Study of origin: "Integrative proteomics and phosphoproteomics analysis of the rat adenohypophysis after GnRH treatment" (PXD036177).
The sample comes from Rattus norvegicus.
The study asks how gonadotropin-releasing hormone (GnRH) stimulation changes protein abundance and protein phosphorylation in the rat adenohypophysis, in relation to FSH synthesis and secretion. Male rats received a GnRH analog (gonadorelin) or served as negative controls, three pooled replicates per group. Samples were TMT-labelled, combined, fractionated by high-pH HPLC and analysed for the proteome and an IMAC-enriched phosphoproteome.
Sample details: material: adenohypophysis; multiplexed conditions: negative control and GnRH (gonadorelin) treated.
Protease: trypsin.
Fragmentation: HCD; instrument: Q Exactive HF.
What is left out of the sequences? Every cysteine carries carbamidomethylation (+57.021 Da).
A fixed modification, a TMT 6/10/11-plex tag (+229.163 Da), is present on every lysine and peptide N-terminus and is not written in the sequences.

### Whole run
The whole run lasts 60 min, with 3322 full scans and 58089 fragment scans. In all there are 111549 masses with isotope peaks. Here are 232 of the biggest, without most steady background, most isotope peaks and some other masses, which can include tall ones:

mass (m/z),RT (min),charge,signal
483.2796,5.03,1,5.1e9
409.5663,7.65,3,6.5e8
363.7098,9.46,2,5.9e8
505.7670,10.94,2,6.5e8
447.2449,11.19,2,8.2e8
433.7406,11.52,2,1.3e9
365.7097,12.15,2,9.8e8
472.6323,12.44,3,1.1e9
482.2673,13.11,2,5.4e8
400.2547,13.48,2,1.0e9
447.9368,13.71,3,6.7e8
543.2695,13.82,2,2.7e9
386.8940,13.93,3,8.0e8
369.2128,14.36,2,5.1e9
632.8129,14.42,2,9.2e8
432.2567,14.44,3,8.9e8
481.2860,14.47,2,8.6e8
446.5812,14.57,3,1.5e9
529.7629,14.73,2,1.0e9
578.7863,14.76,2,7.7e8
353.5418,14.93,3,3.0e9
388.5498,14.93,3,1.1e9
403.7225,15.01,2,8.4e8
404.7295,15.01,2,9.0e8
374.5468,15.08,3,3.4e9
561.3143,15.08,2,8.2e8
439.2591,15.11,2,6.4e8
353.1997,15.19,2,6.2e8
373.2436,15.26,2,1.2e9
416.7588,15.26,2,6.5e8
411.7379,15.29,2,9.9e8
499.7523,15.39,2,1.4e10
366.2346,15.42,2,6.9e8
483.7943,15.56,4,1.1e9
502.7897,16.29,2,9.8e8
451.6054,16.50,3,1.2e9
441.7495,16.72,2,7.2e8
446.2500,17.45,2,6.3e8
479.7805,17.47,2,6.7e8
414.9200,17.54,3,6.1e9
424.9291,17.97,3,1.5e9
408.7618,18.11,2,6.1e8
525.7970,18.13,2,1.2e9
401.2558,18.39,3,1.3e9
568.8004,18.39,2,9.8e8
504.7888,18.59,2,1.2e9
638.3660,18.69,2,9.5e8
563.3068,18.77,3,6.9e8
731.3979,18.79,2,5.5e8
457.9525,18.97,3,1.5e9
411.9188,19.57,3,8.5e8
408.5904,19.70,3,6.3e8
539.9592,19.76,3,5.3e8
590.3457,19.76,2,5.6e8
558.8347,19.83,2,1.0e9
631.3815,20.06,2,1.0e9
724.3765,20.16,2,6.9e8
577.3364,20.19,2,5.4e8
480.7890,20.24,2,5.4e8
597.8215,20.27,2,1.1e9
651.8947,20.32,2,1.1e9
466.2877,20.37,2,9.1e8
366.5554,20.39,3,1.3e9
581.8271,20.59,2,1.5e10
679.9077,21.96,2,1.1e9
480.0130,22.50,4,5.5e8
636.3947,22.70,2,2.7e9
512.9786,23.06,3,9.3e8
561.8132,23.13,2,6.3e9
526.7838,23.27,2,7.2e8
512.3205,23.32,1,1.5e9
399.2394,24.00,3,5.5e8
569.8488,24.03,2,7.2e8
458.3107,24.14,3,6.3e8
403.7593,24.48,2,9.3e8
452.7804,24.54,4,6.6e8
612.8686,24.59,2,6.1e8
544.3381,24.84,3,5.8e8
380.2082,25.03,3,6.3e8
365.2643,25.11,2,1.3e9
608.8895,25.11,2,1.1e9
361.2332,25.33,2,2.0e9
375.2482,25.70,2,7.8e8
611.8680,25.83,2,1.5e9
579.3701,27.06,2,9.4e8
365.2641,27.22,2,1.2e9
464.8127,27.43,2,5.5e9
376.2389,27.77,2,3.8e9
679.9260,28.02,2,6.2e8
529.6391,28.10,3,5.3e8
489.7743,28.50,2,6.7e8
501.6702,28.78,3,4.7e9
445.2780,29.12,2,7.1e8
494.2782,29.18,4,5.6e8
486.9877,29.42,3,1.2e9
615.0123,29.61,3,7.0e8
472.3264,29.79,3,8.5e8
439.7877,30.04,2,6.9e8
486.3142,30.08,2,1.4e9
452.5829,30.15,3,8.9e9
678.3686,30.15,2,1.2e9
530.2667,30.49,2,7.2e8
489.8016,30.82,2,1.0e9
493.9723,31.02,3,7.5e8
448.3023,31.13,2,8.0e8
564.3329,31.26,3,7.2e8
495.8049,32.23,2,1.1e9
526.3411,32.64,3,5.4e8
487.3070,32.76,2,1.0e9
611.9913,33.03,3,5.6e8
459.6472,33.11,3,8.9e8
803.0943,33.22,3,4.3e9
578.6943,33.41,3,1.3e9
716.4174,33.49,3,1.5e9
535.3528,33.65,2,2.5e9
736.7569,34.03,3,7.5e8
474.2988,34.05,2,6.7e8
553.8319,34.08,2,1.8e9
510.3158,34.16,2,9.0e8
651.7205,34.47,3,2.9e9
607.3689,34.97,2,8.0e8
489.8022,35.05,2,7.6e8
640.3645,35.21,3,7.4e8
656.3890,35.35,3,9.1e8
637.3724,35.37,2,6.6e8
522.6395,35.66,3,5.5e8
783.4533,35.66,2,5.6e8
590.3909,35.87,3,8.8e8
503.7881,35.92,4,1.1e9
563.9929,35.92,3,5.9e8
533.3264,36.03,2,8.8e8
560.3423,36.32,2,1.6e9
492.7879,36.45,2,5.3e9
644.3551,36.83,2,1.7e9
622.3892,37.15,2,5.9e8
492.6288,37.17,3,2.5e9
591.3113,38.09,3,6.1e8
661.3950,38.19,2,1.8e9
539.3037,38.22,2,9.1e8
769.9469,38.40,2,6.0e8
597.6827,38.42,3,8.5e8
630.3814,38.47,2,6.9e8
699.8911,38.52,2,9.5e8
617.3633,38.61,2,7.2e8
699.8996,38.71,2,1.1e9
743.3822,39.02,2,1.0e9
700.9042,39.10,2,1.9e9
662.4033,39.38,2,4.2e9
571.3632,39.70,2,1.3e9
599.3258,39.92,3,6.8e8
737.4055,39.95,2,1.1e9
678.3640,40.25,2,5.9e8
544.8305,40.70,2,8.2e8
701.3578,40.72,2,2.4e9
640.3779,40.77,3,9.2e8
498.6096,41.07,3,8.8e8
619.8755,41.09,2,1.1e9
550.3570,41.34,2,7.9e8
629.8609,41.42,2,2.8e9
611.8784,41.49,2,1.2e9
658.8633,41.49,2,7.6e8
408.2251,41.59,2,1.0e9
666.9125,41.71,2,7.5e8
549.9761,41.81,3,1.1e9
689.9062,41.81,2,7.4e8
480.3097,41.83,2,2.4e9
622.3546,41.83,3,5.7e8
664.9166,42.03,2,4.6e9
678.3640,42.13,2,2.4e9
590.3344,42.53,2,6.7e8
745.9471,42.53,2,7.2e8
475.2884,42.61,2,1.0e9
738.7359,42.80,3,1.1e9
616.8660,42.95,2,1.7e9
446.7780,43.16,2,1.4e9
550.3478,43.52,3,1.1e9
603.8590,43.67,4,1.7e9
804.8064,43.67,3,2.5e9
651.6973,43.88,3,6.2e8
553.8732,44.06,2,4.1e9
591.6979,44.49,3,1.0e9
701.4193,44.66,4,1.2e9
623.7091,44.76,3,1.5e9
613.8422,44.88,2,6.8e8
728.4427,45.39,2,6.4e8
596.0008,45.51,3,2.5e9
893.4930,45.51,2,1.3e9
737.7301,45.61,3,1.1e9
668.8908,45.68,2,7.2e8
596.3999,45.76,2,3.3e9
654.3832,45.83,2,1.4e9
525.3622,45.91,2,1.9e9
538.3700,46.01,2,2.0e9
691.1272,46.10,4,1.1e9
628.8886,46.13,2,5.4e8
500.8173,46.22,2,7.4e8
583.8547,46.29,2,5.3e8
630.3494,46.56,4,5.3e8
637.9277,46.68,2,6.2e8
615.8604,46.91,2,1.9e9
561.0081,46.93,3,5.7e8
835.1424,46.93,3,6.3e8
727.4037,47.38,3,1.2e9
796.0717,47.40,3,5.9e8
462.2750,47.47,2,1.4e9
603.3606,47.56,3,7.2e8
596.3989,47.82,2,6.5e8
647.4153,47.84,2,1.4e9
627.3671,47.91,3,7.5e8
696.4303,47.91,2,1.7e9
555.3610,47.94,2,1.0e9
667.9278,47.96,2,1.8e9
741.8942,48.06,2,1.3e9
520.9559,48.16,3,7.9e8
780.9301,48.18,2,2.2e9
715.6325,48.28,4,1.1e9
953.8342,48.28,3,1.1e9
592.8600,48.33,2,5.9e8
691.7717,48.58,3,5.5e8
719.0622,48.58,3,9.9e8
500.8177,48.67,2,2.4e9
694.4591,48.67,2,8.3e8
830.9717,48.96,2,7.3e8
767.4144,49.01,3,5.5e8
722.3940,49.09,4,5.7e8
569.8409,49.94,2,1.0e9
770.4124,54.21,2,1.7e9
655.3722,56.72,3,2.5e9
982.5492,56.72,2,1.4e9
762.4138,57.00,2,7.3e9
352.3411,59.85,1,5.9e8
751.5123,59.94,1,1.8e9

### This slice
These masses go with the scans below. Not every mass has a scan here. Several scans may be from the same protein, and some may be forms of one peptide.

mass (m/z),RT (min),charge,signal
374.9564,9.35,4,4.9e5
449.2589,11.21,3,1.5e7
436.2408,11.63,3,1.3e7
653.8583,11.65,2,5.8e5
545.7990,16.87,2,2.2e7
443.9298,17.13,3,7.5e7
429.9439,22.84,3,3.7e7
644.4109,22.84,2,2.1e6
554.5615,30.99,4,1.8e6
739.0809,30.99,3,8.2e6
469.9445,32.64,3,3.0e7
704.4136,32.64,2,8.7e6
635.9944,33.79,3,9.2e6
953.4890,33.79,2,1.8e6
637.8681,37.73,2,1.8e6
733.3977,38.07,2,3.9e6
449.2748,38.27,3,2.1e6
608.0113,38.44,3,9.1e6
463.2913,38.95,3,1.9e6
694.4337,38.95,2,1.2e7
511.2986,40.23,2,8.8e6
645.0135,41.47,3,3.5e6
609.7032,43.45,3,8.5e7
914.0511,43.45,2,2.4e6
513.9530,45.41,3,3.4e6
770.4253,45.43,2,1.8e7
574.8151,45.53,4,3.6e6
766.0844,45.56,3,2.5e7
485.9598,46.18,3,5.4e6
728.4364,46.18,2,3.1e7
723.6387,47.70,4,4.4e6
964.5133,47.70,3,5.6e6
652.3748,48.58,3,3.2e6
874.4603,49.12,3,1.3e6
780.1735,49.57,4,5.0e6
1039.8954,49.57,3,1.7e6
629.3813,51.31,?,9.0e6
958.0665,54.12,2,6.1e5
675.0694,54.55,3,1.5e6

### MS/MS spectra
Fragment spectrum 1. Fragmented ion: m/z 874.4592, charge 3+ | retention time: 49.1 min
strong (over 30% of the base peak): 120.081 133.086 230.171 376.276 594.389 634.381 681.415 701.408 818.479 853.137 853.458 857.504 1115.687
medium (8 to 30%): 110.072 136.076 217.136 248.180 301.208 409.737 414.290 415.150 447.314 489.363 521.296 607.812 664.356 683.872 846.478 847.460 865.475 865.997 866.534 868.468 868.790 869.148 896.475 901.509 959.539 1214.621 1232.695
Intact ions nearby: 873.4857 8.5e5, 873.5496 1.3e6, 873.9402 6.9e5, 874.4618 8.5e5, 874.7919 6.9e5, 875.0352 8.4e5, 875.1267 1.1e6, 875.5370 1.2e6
What it could be: {"AIGTEPDSDVLSEIM(+15.99)HSFAK": "very likely"}
Source protein: Importin 5 (Ipo5, A0ABK0LAL4)
Matched peaks: immonium H 110.072 | immonium F 120.081 | cleaved tag 230.171 | b1+ 301.208 | y1+ 376.276 | y5++ 409.737 | b2+ 414.290 | int PDSD 415.150 | y2+ 447.314 | y3+ 594.389 | y4+ 681.415 | b5+ 701.408 | y5+ 818.479 | parent-H2O+++ 868.468 | parent-NH3+++ 868.790 | y6-CH4SO+ 901.509 | b10+ 1214.621

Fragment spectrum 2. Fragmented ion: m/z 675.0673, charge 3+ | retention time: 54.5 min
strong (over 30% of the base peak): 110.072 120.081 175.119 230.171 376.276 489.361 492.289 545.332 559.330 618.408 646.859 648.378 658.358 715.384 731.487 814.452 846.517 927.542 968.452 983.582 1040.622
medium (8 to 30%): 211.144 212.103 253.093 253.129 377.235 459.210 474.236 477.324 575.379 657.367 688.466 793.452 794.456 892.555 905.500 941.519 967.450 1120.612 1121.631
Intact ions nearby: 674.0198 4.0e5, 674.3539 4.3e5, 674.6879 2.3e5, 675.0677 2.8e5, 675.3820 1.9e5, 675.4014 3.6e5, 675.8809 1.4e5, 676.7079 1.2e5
What it could be: {"DELQVLLHDLELK": "near certain"}
Source protein: Sad1 and UNC84 domain containing 1 (Sun1, A0A8I6A5F2)
Matched peaks: immonium H 110.072 | cleaved tag 230.171 | int HD 253.093 | y1+ 376.276 | b2+ 474.236 | y2+ 489.361 | y6++ 492.289 | a3+ 559.330 | y3+ 618.408 | b9++ 646.859 | b4+ 715.384 | y4+ 731.487 | b5+ 814.452 | y5+ 846.517 | b6+ 927.542 | y6+ 983.582 | b7+ 1040.622

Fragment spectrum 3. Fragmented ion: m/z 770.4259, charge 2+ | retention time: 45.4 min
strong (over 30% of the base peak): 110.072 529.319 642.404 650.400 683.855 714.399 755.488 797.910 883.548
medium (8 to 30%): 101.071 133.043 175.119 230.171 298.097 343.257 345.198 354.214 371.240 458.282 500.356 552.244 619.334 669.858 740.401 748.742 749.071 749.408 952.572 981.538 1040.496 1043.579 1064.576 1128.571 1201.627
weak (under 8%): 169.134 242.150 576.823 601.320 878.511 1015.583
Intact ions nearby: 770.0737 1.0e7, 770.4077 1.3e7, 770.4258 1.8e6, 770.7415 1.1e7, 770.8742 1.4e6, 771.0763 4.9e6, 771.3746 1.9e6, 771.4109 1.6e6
What it could be: {"LCTYTGDLLVR": "very likely"}
Source protein: Sad1 and UNC84 domain containing 1 (Sun1, A0A8I6A5F2)
Matched peaks: immonium C(cam) 133.043 | y1+ 175.119 | cleaved tag 230.171 | b1+ 343.257 | y4+ 500.356 | b7+ 1040.496

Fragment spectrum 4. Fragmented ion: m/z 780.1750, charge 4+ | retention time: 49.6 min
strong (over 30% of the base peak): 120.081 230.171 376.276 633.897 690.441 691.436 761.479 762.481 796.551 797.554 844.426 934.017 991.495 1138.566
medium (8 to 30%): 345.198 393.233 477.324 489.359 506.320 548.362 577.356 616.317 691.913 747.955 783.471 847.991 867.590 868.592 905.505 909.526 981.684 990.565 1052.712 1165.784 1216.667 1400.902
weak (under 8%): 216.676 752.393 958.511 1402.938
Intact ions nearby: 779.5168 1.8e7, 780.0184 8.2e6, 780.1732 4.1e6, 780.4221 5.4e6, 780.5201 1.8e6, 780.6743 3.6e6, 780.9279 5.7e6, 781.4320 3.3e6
What it could be: {"GVDDLDFFIGDEAIDKPTYATK": "near certain"}
Source protein: Actin related protein 3B (Actr3b, A0ABK0LJX9)
Matched peaks: immonium F 120.081 | cleaved tag 230.171 | y1+ 376.276 | y2+ 477.324 | y3+ 548.362 | b4+ 616.317 | y7++ 633.897 | y9++ 747.955 | y10++ 783.471 | b6+ 844.426 | y11++ 847.991 | y12++ 905.505 | y6+ 909.526 | y13++ 934.017 | y14++ 990.565 | b7+ 991.495 | b8+ 1138.566

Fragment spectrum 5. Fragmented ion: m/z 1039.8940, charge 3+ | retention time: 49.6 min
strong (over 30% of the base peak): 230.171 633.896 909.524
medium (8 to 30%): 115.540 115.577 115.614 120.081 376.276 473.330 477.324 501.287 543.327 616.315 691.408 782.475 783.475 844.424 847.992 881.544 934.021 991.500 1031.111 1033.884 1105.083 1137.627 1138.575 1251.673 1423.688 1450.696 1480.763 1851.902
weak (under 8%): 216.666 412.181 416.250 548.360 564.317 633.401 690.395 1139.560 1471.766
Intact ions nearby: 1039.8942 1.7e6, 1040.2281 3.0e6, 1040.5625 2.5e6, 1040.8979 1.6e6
Same neutral mass as scan 4, at another charge and at about the same time. The peaks in common include scan 4's y1+, y2+, y3+, y6+, y7++, y10++, y11++ and y13++.
What it could be: {"GVDDLDFFIGDEAIDKPTYATK": "near certain"}
Source protein: Actin related protein 3B (Actr3b, A0ABK0LJX9)
Matched peaks: immonium F 120.081 | cleaved tag 230.171 | y1+ 376.276 | y2+ 477.324 | b3+ 501.287 | y3+ 548.360 | b4+ 616.315 | y7++ 633.896 | y8++ 691.408 | y10++ 783.475 | b6+ 844.424 | y11++ 847.992 | y6+ 909.524 | y13++ 934.021 | b7+ 991.500 | parent-H2O+++ 1033.884 | b16++ 1105.083 | y16++ 1137.627 | b8+ 1138.575 | y18++ 1251.673 | b11+ 1423.688 | b15+ 1851.902

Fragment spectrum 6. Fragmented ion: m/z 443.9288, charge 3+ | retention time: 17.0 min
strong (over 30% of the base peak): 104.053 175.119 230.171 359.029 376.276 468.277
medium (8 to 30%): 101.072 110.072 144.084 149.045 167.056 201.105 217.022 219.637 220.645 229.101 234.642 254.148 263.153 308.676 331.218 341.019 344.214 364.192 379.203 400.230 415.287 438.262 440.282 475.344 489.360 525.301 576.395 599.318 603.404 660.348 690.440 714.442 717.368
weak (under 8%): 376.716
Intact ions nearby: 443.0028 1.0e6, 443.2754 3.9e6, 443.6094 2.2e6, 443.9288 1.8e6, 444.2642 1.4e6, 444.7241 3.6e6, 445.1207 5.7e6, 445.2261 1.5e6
What it could be: {"THMQNIK": "near certain"}
Source protein: Septin-9 (Septin9, Q9QZR6)
Matched peaks: immonium Q 101.072 | immonium M 104.053 | immonium H 110.072 | cleaved tag 230.171 | b2++ 234.642 | b1+ 331.218 | b4++ 364.192 | y1+ 376.276 | a2+ 440.282 | b2+ 468.277 | y2+ 489.360 | b3+ 599.318 | y3+ 603.404 | y4-NH3+ 714.442

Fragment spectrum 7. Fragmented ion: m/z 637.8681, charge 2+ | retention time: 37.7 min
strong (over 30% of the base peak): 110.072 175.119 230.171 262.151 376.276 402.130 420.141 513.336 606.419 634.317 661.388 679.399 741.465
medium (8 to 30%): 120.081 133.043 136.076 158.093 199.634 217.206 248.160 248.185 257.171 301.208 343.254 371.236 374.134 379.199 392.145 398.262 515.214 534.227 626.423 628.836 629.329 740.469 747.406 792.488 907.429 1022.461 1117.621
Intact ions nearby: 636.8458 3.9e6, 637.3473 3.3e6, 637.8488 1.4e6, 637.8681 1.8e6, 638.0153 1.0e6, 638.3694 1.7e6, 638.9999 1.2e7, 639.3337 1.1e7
What it could be: {"LNTILNSDR": "likely", "LSSPATLNSR": "long shot"}
Source protein: ATP-binding cassette sub-family C member 10 (Abcc10, D3ZX04), if the peptide is right
Matched peaks (top candidate): y1-NH3+ 158.093 | y1+ 175.119 | cleaved tag 230.171 | b1+ 343.254

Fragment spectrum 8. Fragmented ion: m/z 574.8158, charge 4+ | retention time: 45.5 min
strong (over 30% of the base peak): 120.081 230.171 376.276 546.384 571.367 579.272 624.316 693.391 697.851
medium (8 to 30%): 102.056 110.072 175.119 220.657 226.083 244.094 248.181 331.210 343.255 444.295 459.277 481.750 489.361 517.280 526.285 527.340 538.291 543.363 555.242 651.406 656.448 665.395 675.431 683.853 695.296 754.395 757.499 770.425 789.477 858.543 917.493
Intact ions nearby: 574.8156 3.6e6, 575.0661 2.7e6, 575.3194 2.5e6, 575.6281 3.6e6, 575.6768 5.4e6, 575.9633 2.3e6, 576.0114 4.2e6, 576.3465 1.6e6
What it could be: {"SAAPHPGDIGDFINEGLK": "near certain"}
Source protein: Cadherin-2 (Cdh2, Q9Z1Y3)
Matched peaks: immonium E 102.056 | immonium H 110.072 | immonium F 120.081 | int NE-H2O 226.083 | cleaved tag 230.171 | int NE 244.094 | y1+ 376.276 | b3+ 459.277 | b8++ 481.750 | y2+ 489.361 | b9++ 538.291 | y3+ 546.384 | int PGDIGD 555.242 | b11++ 624.316 | a5+ 665.395 | y4+ 675.431 | b5+ 693.391 | b12++ 697.851 | b13++ 754.395 | y5+ 789.477
Further peaks fit a co-eluting peptide: IPPNSETTLVLVGR (3+, m/z 575.68): y1+ 175.119 | y3+ 331.210 | y4+ 444.295 | y5+ 543.363 | b4+ 651.406 | y6+ 656.448 | y7+ 757.499 | y8+ 858.543

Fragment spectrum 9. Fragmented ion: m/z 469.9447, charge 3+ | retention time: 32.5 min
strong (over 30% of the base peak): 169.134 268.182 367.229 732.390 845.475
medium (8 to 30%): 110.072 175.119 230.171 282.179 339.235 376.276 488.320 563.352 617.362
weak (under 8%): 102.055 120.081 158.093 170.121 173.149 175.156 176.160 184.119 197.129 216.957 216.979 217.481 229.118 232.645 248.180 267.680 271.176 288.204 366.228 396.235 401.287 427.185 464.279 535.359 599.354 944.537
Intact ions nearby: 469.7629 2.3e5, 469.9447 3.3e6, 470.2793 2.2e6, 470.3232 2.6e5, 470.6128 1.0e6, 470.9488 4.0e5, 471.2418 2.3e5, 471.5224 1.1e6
What it could be: {"HPVLDESLIR": "near certain"}
Source protein: Sad1 and UNC84 domain containing 1 (Sun1, A0A8I6A5F2)
Matched peaks: immonium E 102.055 | immonium H 110.072 | y1-NH3+ 158.093 | int PV-CO 169.134 | y1+ 175.119 | b1++ 184.119 | int PV 197.129 | int LD 229.118 | cleaved tag 230.171 | b2++ 232.645 | y2-NH3+ 271.176 | b3++ 282.179 | y2+ 288.204 | a1+ 339.235 | b1+ 367.229 | b5++ 396.235 | y3+ 401.287 | b2+ 464.279 | y4+ 488.320 | a3+ 535.359 | b3+ 563.352 | y5-H2O+ 599.354 | y5+ 617.362 | y6+ 732.390 | y7+ 845.475 | y8+ 944.537

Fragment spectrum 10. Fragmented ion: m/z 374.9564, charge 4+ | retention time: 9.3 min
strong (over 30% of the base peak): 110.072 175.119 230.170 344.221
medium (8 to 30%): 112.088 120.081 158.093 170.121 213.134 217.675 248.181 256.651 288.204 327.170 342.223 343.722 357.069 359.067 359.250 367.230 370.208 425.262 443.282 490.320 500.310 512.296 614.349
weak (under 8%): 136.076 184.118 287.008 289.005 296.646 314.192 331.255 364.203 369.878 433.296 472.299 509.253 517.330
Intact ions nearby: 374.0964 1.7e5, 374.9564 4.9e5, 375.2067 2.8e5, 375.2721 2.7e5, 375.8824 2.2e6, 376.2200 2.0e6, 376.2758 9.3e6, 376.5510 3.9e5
What it could be: {"HIECTHGGK": "near certain"}
Source protein: Zinc finger and BTB domain containing 41 (Zbtb41, A0ABK0LUC2)
Matched peaks: immonium H 110.072 | b1++ 184.118 | cleaved tag 230.170 | y4++ 314.192 | y1-NH3+ 359.250 | b1+ 367.230 | y2+ 433.296 | y3+ 490.320 | y7++ 509.253
Further peaks fit a co-eluting peptide: VGGGNSHLR (3+, m/z 375.88): y1+ 175.119 | y2+ 288.204 | y3+ 425.262 | b3+ 443.282 | y4+ 512.296 | b5+ 614.349

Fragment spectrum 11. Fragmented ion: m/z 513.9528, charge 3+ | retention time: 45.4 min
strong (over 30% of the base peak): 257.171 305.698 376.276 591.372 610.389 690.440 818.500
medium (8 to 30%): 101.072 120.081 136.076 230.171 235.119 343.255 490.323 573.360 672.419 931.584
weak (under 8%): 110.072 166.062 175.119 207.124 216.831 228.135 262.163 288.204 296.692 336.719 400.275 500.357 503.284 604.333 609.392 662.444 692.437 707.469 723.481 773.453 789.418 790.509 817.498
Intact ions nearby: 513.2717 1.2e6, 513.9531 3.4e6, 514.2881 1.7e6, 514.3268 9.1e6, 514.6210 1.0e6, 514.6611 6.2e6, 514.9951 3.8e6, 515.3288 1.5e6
Same neutral mass as scan 3, in a different charge state and at about the same time. Shared peaks include scan 3's b1+, y1+ and y4+.
What it could be: {"LCTYTGDLLVR": "very likely"}
Source protein: Sad1 and UNC84 domain containing 1 (Sun1, A0A8I6A5F2)
Matched peaks: immonium Y 136.076 | y1+ 175.119 | cleaved tag 230.171 | b1+ 343.255 | y4+ 500.357 | b2+ 503.284 | b3+ 604.333 | y7+ 773.453
Further peaks fit a co-eluting peptide: LFTVQIPHK (3+, m/z 514.33): y1+ 376.276 | b2+ 490.323 | b3+ 591.372 | y3+ 610.389 | b4+ 690.440 | b5+ 818.500 | b6+ 931.584

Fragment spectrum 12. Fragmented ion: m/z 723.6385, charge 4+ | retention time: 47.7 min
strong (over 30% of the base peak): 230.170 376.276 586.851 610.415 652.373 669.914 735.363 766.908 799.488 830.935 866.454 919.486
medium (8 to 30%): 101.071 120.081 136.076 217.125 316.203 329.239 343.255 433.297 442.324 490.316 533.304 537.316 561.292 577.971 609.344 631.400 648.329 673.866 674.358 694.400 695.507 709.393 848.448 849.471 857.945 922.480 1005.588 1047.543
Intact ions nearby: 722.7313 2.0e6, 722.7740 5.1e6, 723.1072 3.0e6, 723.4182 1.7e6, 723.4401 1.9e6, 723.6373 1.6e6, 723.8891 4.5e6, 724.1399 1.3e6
What it could be: {"KVEEEVMNDQALQALSDSLGTR": "near certain"}
Source protein: Calpastatin (Cast, P27321)
Matched peaks: immonium Q 101.071 | cleaved tag 230.170 | y5+ 533.304 | b5++ 537.316 | b6++ 586.851 | y6+ 648.329 | b7++ 652.373 | b8++ 709.393 | y7+ 735.363 | b9++ 766.908 | b10++ 830.935 | y8+ 848.448 | b11-NH3++ 857.945 | b11++ 866.454 | y9+ 919.486 | y10+ 1047.543

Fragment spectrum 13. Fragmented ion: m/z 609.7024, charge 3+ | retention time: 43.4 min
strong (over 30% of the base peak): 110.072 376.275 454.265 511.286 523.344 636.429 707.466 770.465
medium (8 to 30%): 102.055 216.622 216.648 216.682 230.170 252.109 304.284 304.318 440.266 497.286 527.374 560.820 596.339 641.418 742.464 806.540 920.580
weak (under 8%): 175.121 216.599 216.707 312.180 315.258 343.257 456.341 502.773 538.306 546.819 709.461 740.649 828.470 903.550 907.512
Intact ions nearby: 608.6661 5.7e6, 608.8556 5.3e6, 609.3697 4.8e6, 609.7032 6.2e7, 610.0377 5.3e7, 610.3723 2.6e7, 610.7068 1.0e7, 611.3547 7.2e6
What it could be: {"ILANEHNVALFK": "near certain"}
Source protein: Importin 5 (Ipo5, A0ABK0LAL4)
Matched peaks: immonium E 102.055 | immonium H 110.072 | cleaved tag 230.170 | int HN 252.109 | a1+ 315.258 | b1+ 343.257 | y1+ 376.275 | b6++ 454.265 | b2+ 456.341 | b7-NH3++ 502.773 | b7++ 511.286 | y2+ 523.344 | b3+ 527.374 | b8++ 560.820 | b9++ 596.339 | y3+ 636.429 | b4+ 641.418 | y4+ 707.466 | a5+ 742.464 | b5+ 770.465 | y5+ 806.540 | y6-NH3+ 903.550 | b6+ 907.512 | y6+ 920.580

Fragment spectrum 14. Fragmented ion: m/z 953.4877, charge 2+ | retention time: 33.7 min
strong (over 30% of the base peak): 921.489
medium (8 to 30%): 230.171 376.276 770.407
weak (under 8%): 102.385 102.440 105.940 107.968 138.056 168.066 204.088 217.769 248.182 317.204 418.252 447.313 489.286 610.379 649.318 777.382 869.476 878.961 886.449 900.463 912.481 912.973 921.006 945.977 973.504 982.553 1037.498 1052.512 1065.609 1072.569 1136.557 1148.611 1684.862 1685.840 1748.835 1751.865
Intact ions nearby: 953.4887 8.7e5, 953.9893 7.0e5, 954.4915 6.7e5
What it could be: {"STACQM(+15.99)LVCYAK": "near certain"}
Source protein: Importin 5 (Ipo5, A0ABK0LAL4)
Matched peaks: cleaved tag 230.171 | b1+ 317.204 | y1+ 376.276 | b2+ 418.252 | y2+ 447.313 | b3+ 489.286 | y3+ 610.379 | b4+ 649.318 | y4+ 770.407 | b5+ 777.382 | y5+ 869.476 | parent-CH4SO++ 921.489 | b7-CH4SO+ 973.504 | y6+ 982.553 | b7+ 1037.498 | b8-CH4SO+ 1072.569 | b8+ 1136.557

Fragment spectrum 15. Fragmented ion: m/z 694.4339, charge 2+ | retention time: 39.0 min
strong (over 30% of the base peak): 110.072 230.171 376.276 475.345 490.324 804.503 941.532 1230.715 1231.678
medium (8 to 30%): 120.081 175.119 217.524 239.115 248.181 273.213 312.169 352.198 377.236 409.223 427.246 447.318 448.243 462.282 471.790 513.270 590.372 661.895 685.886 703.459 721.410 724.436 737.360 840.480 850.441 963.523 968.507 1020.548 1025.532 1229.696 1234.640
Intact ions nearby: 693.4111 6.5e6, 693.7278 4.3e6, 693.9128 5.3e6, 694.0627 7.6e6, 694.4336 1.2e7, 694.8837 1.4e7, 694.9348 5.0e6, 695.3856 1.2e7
What it could be: {"VDLDVAGLK": "toss-up", "ALEEVQLK": "long shot"}
Matched peaks (top candidate): cleaved tag 230.171 | y1+ 376.276

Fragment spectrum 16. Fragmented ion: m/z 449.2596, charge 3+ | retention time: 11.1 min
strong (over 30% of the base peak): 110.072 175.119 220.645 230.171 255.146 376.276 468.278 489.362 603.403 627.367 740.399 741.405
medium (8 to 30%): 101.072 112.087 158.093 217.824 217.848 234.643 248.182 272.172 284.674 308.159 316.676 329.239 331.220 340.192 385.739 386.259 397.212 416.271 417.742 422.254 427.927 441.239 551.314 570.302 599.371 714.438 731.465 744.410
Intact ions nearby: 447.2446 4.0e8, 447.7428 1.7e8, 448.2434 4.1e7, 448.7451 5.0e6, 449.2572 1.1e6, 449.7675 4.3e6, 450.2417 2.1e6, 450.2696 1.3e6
Compared with scan 6, this peptide measures about 15.99 Da heavier. Recurring here: that scan's b1+, b2+, b2++, y1+, y2+ and y3+.
What it could be: {"THM(+15.99)QNIK": "near certain"}
Source protein: Septin-9 (Septin9, Q9QZR6)
Matched peaks: immonium Q 101.072 | immonium H 110.072 | cleaved tag 230.171 | b2++ 234.643 | b3++ 308.159 | b1+ 331.220 | y1+ 376.276 | parent-CH4SO+++ 427.927 | b2+ 468.278 | y2+ 489.362 | b3-CH4SO+ 551.314 | y3+ 603.403 | y4-NH3+ 714.438 | y4+ 731.465

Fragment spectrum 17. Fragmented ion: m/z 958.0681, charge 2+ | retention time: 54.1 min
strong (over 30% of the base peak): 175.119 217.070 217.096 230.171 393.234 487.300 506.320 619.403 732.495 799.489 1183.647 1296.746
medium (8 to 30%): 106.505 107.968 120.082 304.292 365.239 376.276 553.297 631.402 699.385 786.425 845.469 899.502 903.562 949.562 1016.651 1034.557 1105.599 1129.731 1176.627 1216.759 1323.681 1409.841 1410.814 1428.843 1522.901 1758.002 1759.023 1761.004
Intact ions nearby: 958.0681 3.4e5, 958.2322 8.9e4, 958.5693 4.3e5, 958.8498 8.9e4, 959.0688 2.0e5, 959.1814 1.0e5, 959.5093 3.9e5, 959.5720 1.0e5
What it could be: {"YLLLGNLLSPDNVVR": "near certain"}
Source protein: Importin 5 (Ipo5, A0ABK0LAL4)
Matched peaks: y1+ 175.119 | cleaved tag 230.171 | a1+ 365.239 | b1+ 393.234 | y4+ 487.300 | b2+ 506.320 | b3+ 619.403 | y6+ 699.385 | b4+ 732.495 | y7+ 786.425 | y8+ 899.502 | b6+ 903.562 | parent-NH3++ 949.562 | b7+ 1016.651 | b8+ 1129.731 | y11+ 1183.647 | b9+ 1216.759 | y12+ 1296.746 | y13+ 1409.841 | b11-H2O+ 1410.814 | b11+ 1428.843 | y14+ 1522.901

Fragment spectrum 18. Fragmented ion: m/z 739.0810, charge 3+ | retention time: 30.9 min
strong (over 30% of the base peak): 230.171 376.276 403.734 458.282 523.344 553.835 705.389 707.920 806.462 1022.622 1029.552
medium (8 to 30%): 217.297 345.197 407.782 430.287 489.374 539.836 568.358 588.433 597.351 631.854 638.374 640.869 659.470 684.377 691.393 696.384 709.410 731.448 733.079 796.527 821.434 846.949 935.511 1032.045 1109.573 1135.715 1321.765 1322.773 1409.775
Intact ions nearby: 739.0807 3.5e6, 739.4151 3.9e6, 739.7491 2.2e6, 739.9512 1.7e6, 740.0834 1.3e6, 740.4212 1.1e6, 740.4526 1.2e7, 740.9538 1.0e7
What it could be: {"KVQYESSEPADFK": "near certain"}
Source protein: Cadherin-2 (Cdh2, Q9Z1Y3)
Matched peaks: cleaved tag 230.171 | y1+ 376.276 | y5++ 403.734 | b3++ 407.782 | y2+ 523.344 | b5++ 553.835 | b6++ 597.351 | b7-H2O++ 631.854 | y3+ 638.374 | b7++ 640.869 | y4-H2O+ 691.393 | b8-H2O++ 696.384 | b8++ 705.389 | y4+ 709.410 | parent-H2O+++ 733.079 | y5+ 806.462 | b11++ 846.949 | y6+ 935.511 | y8+ 1109.573 | b8+ 1409.775

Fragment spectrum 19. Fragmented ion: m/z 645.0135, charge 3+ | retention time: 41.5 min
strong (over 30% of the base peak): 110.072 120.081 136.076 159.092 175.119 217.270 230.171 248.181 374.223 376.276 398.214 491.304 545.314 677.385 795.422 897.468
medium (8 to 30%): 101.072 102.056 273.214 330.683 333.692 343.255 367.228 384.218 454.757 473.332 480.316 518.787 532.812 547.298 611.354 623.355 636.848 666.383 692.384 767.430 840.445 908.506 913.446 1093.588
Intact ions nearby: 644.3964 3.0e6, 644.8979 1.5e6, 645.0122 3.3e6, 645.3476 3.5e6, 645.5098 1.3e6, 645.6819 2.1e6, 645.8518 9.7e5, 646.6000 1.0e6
What it could be: {"HLGEELQGYWDK": "near certain"}
Source protein: ATP-binding cassette subfamily C member 4 (Abcc4, F1M3J4)
Matched peaks: immonium Q 101.072 | immonium E 102.056 | immonium H 110.072 | immonium Y 136.076 | immonium W 159.092 | cleaved tag 230.171 | y3-NH3++ 330.683 | b4++ 333.692 | b1+ 367.228 | y1+ 376.276 | b5++ 398.214 | b6++ 454.757 | b2+ 480.316 | y2+ 491.304 | b7++ 518.787 | b8++ 547.298 | b4+ 666.383 | y3+ 677.385 | a5+ 767.430 | b5+ 795.422 | y4+ 840.445 | y5+ 897.468 | b6+ 908.506 | b8+ 1093.588

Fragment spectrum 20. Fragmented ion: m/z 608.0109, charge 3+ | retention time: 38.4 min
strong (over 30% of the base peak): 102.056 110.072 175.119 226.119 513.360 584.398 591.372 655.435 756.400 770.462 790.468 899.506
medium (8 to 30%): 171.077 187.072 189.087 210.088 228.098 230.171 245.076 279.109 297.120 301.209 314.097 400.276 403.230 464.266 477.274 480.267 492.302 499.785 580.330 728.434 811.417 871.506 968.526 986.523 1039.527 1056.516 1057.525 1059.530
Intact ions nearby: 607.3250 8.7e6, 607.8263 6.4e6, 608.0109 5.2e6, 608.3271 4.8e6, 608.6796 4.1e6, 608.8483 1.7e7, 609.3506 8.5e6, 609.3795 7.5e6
What it could be: {"YVVHPQIPALNADR": "very likely"}
Source protein: Mitochondrial ribosomal protein S30 (Mrps30, A0A8I6AUY4)
Matched peaks: immonium H 110.072 | y1+ 175.119 | cleaved tag 230.171 | b6++ 477.274 | b2+ 492.302 | b3+ 591.372 | b4+ 728.434 | y7+ 756.400

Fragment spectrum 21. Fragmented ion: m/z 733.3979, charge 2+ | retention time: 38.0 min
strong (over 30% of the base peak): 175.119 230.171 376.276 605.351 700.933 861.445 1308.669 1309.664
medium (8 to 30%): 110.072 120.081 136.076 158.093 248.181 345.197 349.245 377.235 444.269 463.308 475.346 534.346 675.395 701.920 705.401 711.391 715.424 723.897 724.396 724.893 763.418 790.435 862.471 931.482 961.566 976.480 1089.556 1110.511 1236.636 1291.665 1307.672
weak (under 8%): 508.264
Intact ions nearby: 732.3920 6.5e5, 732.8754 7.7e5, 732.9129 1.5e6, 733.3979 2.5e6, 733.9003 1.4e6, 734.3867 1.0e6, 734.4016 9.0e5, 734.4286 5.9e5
What it could be: {"FLDTGVVQSDR": "near certain"}
Source protein: Multiple epidermal growth factor-like domains protein 8 (Megf8, Q9QYP0)
Matched peaks: immonium F 120.081 | y1-NH3+ 158.093 | y1+ 175.119 | cleaved tag 230.171 | a1+ 349.245 | b1+ 377.235 | b3+ 605.351 | parent-H2O++ 724.396 | parent-NH3++ 724.893 | b5+ 763.418 | y8+ 861.445 | b6+ 862.471 | b7+ 961.566 | y9+ 976.480 | y10+ 1089.556 | b10+ 1291.665

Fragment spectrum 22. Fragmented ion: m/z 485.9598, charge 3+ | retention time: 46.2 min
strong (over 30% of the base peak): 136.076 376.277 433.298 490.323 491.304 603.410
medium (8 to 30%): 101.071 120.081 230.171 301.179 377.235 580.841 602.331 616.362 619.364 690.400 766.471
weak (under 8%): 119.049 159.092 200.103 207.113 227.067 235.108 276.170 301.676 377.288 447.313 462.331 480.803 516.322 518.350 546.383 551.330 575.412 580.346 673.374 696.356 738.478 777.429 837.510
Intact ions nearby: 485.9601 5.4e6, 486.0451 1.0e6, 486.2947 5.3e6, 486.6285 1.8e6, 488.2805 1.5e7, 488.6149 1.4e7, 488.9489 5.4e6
What it could be: {"FLIYAQDK": "near certain"}
Source protein: Cadherin-2 (Cdh2, Q9Z1Y3)
Matched peaks: immonium Q 101.071 | immonium F 120.081 | immonium Y 136.076 | int AQ 200.103 | int YA-CO 207.113 | cleaved tag 230.171 | int YA 235.108 | y3-H2O++ 301.179 | y1+ 376.277 | a2+ 462.331 | b2+ 490.323 | y2+ 491.304 | a3+ 575.412 | y3-NH3+ 602.331 | b3+ 603.410 | y3+ 619.364 | y4-NH3+ 673.374 | y4+ 690.400 | a4+ 738.478 | b4+ 766.471 | b5+ 837.510

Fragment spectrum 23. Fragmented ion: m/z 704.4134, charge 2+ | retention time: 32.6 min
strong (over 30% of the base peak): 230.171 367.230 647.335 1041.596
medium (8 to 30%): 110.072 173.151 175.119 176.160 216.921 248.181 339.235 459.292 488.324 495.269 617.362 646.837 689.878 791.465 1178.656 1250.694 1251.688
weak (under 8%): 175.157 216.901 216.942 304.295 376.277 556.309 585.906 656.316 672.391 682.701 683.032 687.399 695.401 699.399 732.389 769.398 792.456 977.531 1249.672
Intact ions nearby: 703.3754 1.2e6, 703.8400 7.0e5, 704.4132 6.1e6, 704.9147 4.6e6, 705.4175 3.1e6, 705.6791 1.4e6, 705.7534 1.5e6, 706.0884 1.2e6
Same neutral mass as scan 9, in a different charge state and at about the same time. The peaks in common include that scan's b1+, y1+, y4+, y5+ and y6+.
What it could be: {"HPVLDESLIR": "near certain"}
Source protein: Sad1 and UNC84 domain containing 1 (Sun1, A0A8I6A5F2)
Matched peaks: immonium H 110.072 | y1+ 175.119 | cleaved tag 230.171 | a1+ 339.235 | b1+ 367.230 | y4+ 488.324 | b7-H2O++ 495.269 | y5+ 617.362 | parent-H2O++ 695.401 | y6+ 732.389 | b5+ 791.465 | y9+ 1041.596

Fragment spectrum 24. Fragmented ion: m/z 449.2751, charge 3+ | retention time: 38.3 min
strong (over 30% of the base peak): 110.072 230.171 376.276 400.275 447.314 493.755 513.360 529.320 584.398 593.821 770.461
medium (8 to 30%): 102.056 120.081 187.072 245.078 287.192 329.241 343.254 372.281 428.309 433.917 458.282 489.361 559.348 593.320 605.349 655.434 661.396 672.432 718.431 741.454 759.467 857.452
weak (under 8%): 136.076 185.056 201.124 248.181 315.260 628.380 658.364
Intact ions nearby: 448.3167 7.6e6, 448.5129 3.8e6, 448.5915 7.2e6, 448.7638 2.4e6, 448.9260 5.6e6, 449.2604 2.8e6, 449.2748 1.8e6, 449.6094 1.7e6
What it could be: {"LADVGGDLK": "near certain"}
Source protein: Synergin gamma (Synrg, Q9JKC9)
Matched peaks: cleaved tag 230.171 | a1+ 315.260 | b1+ 343.254 | y1+ 376.276 | y2+ 489.361 | b3+ 529.320 | b4+ 628.380 | y5+ 718.431 | b7+ 857.452

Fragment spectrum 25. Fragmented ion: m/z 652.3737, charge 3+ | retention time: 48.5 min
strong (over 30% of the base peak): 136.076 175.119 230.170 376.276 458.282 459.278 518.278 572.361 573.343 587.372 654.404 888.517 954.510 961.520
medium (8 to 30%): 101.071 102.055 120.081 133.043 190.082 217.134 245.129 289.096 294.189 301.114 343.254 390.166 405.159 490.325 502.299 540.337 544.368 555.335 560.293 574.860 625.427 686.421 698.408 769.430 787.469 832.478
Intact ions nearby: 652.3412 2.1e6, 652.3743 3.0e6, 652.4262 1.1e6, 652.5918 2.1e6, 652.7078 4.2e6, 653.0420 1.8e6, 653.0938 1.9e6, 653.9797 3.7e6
What it could be: {"IDPVN(+0.98)GQITTIAVLDR": "near certain"}
Source protein: Cadherin-2 (Cdh2, Q9Z1Y3)
Matched peaks: immonium Q 101.071 | y1+ 175.119 | cleaved tag 230.170 | int N(+0.98)GQ 301.114 | b1+ 343.254 | b2+ 458.282 | y4+ 502.299 | b3+ 555.335 | b4+ 654.404 | y6+ 686.421 | b5+ 769.430 | y7+ 787.469 | y8+ 888.517 | b7+ 954.510

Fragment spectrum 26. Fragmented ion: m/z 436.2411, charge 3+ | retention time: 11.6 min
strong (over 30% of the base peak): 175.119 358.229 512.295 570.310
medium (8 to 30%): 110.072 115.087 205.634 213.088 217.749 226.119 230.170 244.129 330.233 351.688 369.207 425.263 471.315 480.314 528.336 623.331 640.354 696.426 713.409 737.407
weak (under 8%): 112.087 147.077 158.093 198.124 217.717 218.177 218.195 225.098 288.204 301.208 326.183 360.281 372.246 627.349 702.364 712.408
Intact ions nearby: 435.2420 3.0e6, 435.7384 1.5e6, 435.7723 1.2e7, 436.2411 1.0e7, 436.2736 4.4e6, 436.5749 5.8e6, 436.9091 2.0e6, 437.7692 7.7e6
What it could be: {"QPDPQSHLR": "near certain"}
Source protein: Calpastatin (Cast, P27321)
Matched peaks: immonium H 110.072 | immonium R-NH3 112.087 | y1-NH3+ 158.093 | y1+ 175.119 | int PQ-CO 198.124 | int PD 213.088 | int SH 225.098 | int PQ 226.119 | cleaved tag 230.170 | y2+ 288.204 | a1+ 330.233 | b1+ 358.229 | y6++ 369.207 | y3+ 425.263 | y4+ 512.295 | b3+ 570.310 | y5-NH3+ 623.331 | y5+ 640.354 | y6+ 737.407

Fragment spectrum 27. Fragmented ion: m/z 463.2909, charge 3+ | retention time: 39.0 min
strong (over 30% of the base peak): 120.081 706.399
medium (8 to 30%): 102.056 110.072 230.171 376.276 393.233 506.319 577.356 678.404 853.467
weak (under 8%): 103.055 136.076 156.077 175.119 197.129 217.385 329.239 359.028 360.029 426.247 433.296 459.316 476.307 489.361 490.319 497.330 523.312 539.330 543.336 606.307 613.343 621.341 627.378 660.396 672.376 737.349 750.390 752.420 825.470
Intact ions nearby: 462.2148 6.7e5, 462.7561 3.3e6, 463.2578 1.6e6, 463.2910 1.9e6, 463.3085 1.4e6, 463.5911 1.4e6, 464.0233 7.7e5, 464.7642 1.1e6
What it could be: {"ALEEVQLK": "toss-up", "VDLDVAGLK": "long shot"}
Source protein: ATP-binding cassette subfamily C member 4 (Abcc4, F1M3J4), if the peptide is right
Matched peaks (top candidate): immonium E 102.056 | cleaved tag 230.171 | y1+ 376.276 | y2+ 489.361 | b3+ 543.336 | b4+ 672.376

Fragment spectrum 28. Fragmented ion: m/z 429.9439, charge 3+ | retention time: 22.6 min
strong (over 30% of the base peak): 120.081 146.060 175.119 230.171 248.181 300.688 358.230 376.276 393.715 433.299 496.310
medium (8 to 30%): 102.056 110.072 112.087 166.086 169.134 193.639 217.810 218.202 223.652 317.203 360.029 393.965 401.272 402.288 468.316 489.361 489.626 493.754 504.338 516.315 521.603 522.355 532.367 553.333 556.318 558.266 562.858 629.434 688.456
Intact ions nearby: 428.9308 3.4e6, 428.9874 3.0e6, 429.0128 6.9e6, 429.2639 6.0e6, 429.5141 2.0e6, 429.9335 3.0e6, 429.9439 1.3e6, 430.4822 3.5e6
What it could be: {"RVDLAGAK": "very likely"}
Source protein: Septin-9 (Septin9, Q9QZR6)
Matched peaks: immonium R-NH3 112.087 | b1++ 193.639 | cleaved tag 230.171 | b3++ 300.688 | y1+ 376.276 | b2-NH3+ 468.316 | y3+ 504.338 | y5+ 688.456

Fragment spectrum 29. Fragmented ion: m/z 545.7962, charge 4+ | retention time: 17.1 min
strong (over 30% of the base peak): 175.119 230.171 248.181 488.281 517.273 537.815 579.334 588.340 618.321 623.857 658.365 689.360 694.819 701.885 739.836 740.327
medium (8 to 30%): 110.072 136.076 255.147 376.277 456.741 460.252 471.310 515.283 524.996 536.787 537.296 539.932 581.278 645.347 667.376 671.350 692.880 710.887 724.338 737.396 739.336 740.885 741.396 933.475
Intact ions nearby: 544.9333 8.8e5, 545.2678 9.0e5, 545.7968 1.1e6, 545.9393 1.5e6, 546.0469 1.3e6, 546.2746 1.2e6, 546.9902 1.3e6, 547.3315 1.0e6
What it could be: {"KGSDEVTASSAATGTSPR": "near certain"}
Source protein: Calpastatin (Cast, P27321)
Matched peaks: y1+ 175.119 | cleaved tag 230.171 | y2-NH3+ 255.147 | y4+ 460.252 | b5++ 488.281 | y5+ 517.273 | b6++ 537.815 | b7-H2O++ 579.334 | b7++ 588.340 | y6+ 618.321 | b8++ 623.857 | b9-H2O++ 658.365 | b9++ 667.376 | y7-H2O+ 671.350 | y7+ 689.360 | b10-H2O++ 701.885 | b10++ 710.887 | b11-H2O++ 737.396

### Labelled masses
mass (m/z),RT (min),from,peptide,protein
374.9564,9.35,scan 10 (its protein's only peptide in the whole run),HIECTHGGK,Zbtb41 (rests on one peptide)
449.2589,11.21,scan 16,THM(+15.99)QNIK,Septin9
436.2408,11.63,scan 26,QPDPQSHLR,Cast
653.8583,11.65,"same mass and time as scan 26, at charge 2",QPDPQSHLR,Cast
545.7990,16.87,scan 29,KGSDEVTASSAATGTSPR,Cast
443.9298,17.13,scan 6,THMQNIK,Septin9
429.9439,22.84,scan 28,RVDLAGAK,Septin9
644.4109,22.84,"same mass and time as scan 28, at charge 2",RVDLAGAK,Septin9
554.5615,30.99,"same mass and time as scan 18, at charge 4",KVQYESSEPADFK,Cdh2
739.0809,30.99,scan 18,KVQYESSEPADFK,Cdh2
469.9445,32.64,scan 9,HPVLDESLIR,Sun1
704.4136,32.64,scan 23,HPVLDESLIR,Sun1
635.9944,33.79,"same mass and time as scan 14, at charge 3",STACQM(+15.99)LVCYAK,Ipo5
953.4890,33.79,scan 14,STACQM(+15.99)LVCYAK,Ipo5
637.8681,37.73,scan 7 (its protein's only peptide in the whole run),LNTILNSDR (uncertain),"Abcc10, if the peptide is right (rests on one peptide)"
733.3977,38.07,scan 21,FLDTGVVQSDR,Megf8
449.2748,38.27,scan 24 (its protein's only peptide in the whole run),LADVGGDLK,Synrg (rests on one peptide)
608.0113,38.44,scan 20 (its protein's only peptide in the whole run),YVVHPQIPALNADR,Mrps30 (rests on one peptide)
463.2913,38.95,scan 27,ALEEVQLK (uncertain),"Abcc4, if the peptide is right"
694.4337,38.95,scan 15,VDLDVAGLK (only a guess),-
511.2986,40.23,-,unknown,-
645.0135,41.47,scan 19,HLGEELQGYWDK,Abcc4
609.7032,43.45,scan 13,ILANEHNVALFK,Ipo5
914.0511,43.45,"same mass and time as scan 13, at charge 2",ILANEHNVALFK,Ipo5
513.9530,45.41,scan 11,LCTYTGDLLVR,Sun1
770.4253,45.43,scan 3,LCTYTGDLLVR,Sun1
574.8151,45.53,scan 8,SAAPHPGDIGDFINEGLK,Cdh2
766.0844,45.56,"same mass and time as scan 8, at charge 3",SAAPHPGDIGDFINEGLK,Cdh2
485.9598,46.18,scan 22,FLIYAQDK,Cdh2
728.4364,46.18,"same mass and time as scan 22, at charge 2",FLIYAQDK,Cdh2
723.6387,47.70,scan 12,KVEEEVMNDQALQALSDSLGTR,Cast
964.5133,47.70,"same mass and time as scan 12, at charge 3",KVEEEVMNDQALQALSDSLGTR,Cast
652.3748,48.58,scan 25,IDPVN(+0.98)GQITTIAVLDR,Cdh2
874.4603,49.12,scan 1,AIGTEPDSDVLSEIM(+15.99)HSFAK,Ipo5
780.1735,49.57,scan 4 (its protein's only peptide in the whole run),GVDDLDFFIGDEAIDKPTYATK,Actr3b (rests on one peptide)
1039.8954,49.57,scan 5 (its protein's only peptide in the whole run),GVDDLDFFIGDEAIDKPTYATK,Actr3b (rests on one peptide)
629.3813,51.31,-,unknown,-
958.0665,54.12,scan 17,YLLLGNLLSPDNVVR,Ipo5
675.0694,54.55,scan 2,DELQVLLHDLELK,Sun1

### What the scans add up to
- Scans 1, 13, 14 and 17: 4 peptides of Importin 5 (Ipo5, A0ABK0LAL4). These scans cover residues 157-171, 346-357, 824-835 and 901-920 of its 1242 residues.
- Scans 2, 3, 9, 11 and 23: 3 peptides of Sad1 and UNC84 domain containing 1 (Sun1, A0A8I6A5F2). These scans cover residues 162-171, 370-380 and 705-717 of its 944 residues.
- Scans 6, 16 and 28: 2 peptides of Septin-9 (Septin9, Q9QZR6). These scans cover residues 74-81 and 522-528 of its 564 residues.
- Scans 8, 18, 22 and 25: 4 peptides of Cadherin-2 (Cdh2, Q9Z1Y3). These scans cover residues 68-80, 102-109, 546-561 and 824-841 of its 906 residues.
- Scans 12, 26 and 29: 3 peptides of Calpastatin (Cast, P27321). These scans cover residues 42-59 and 317-347 of its 713 residues.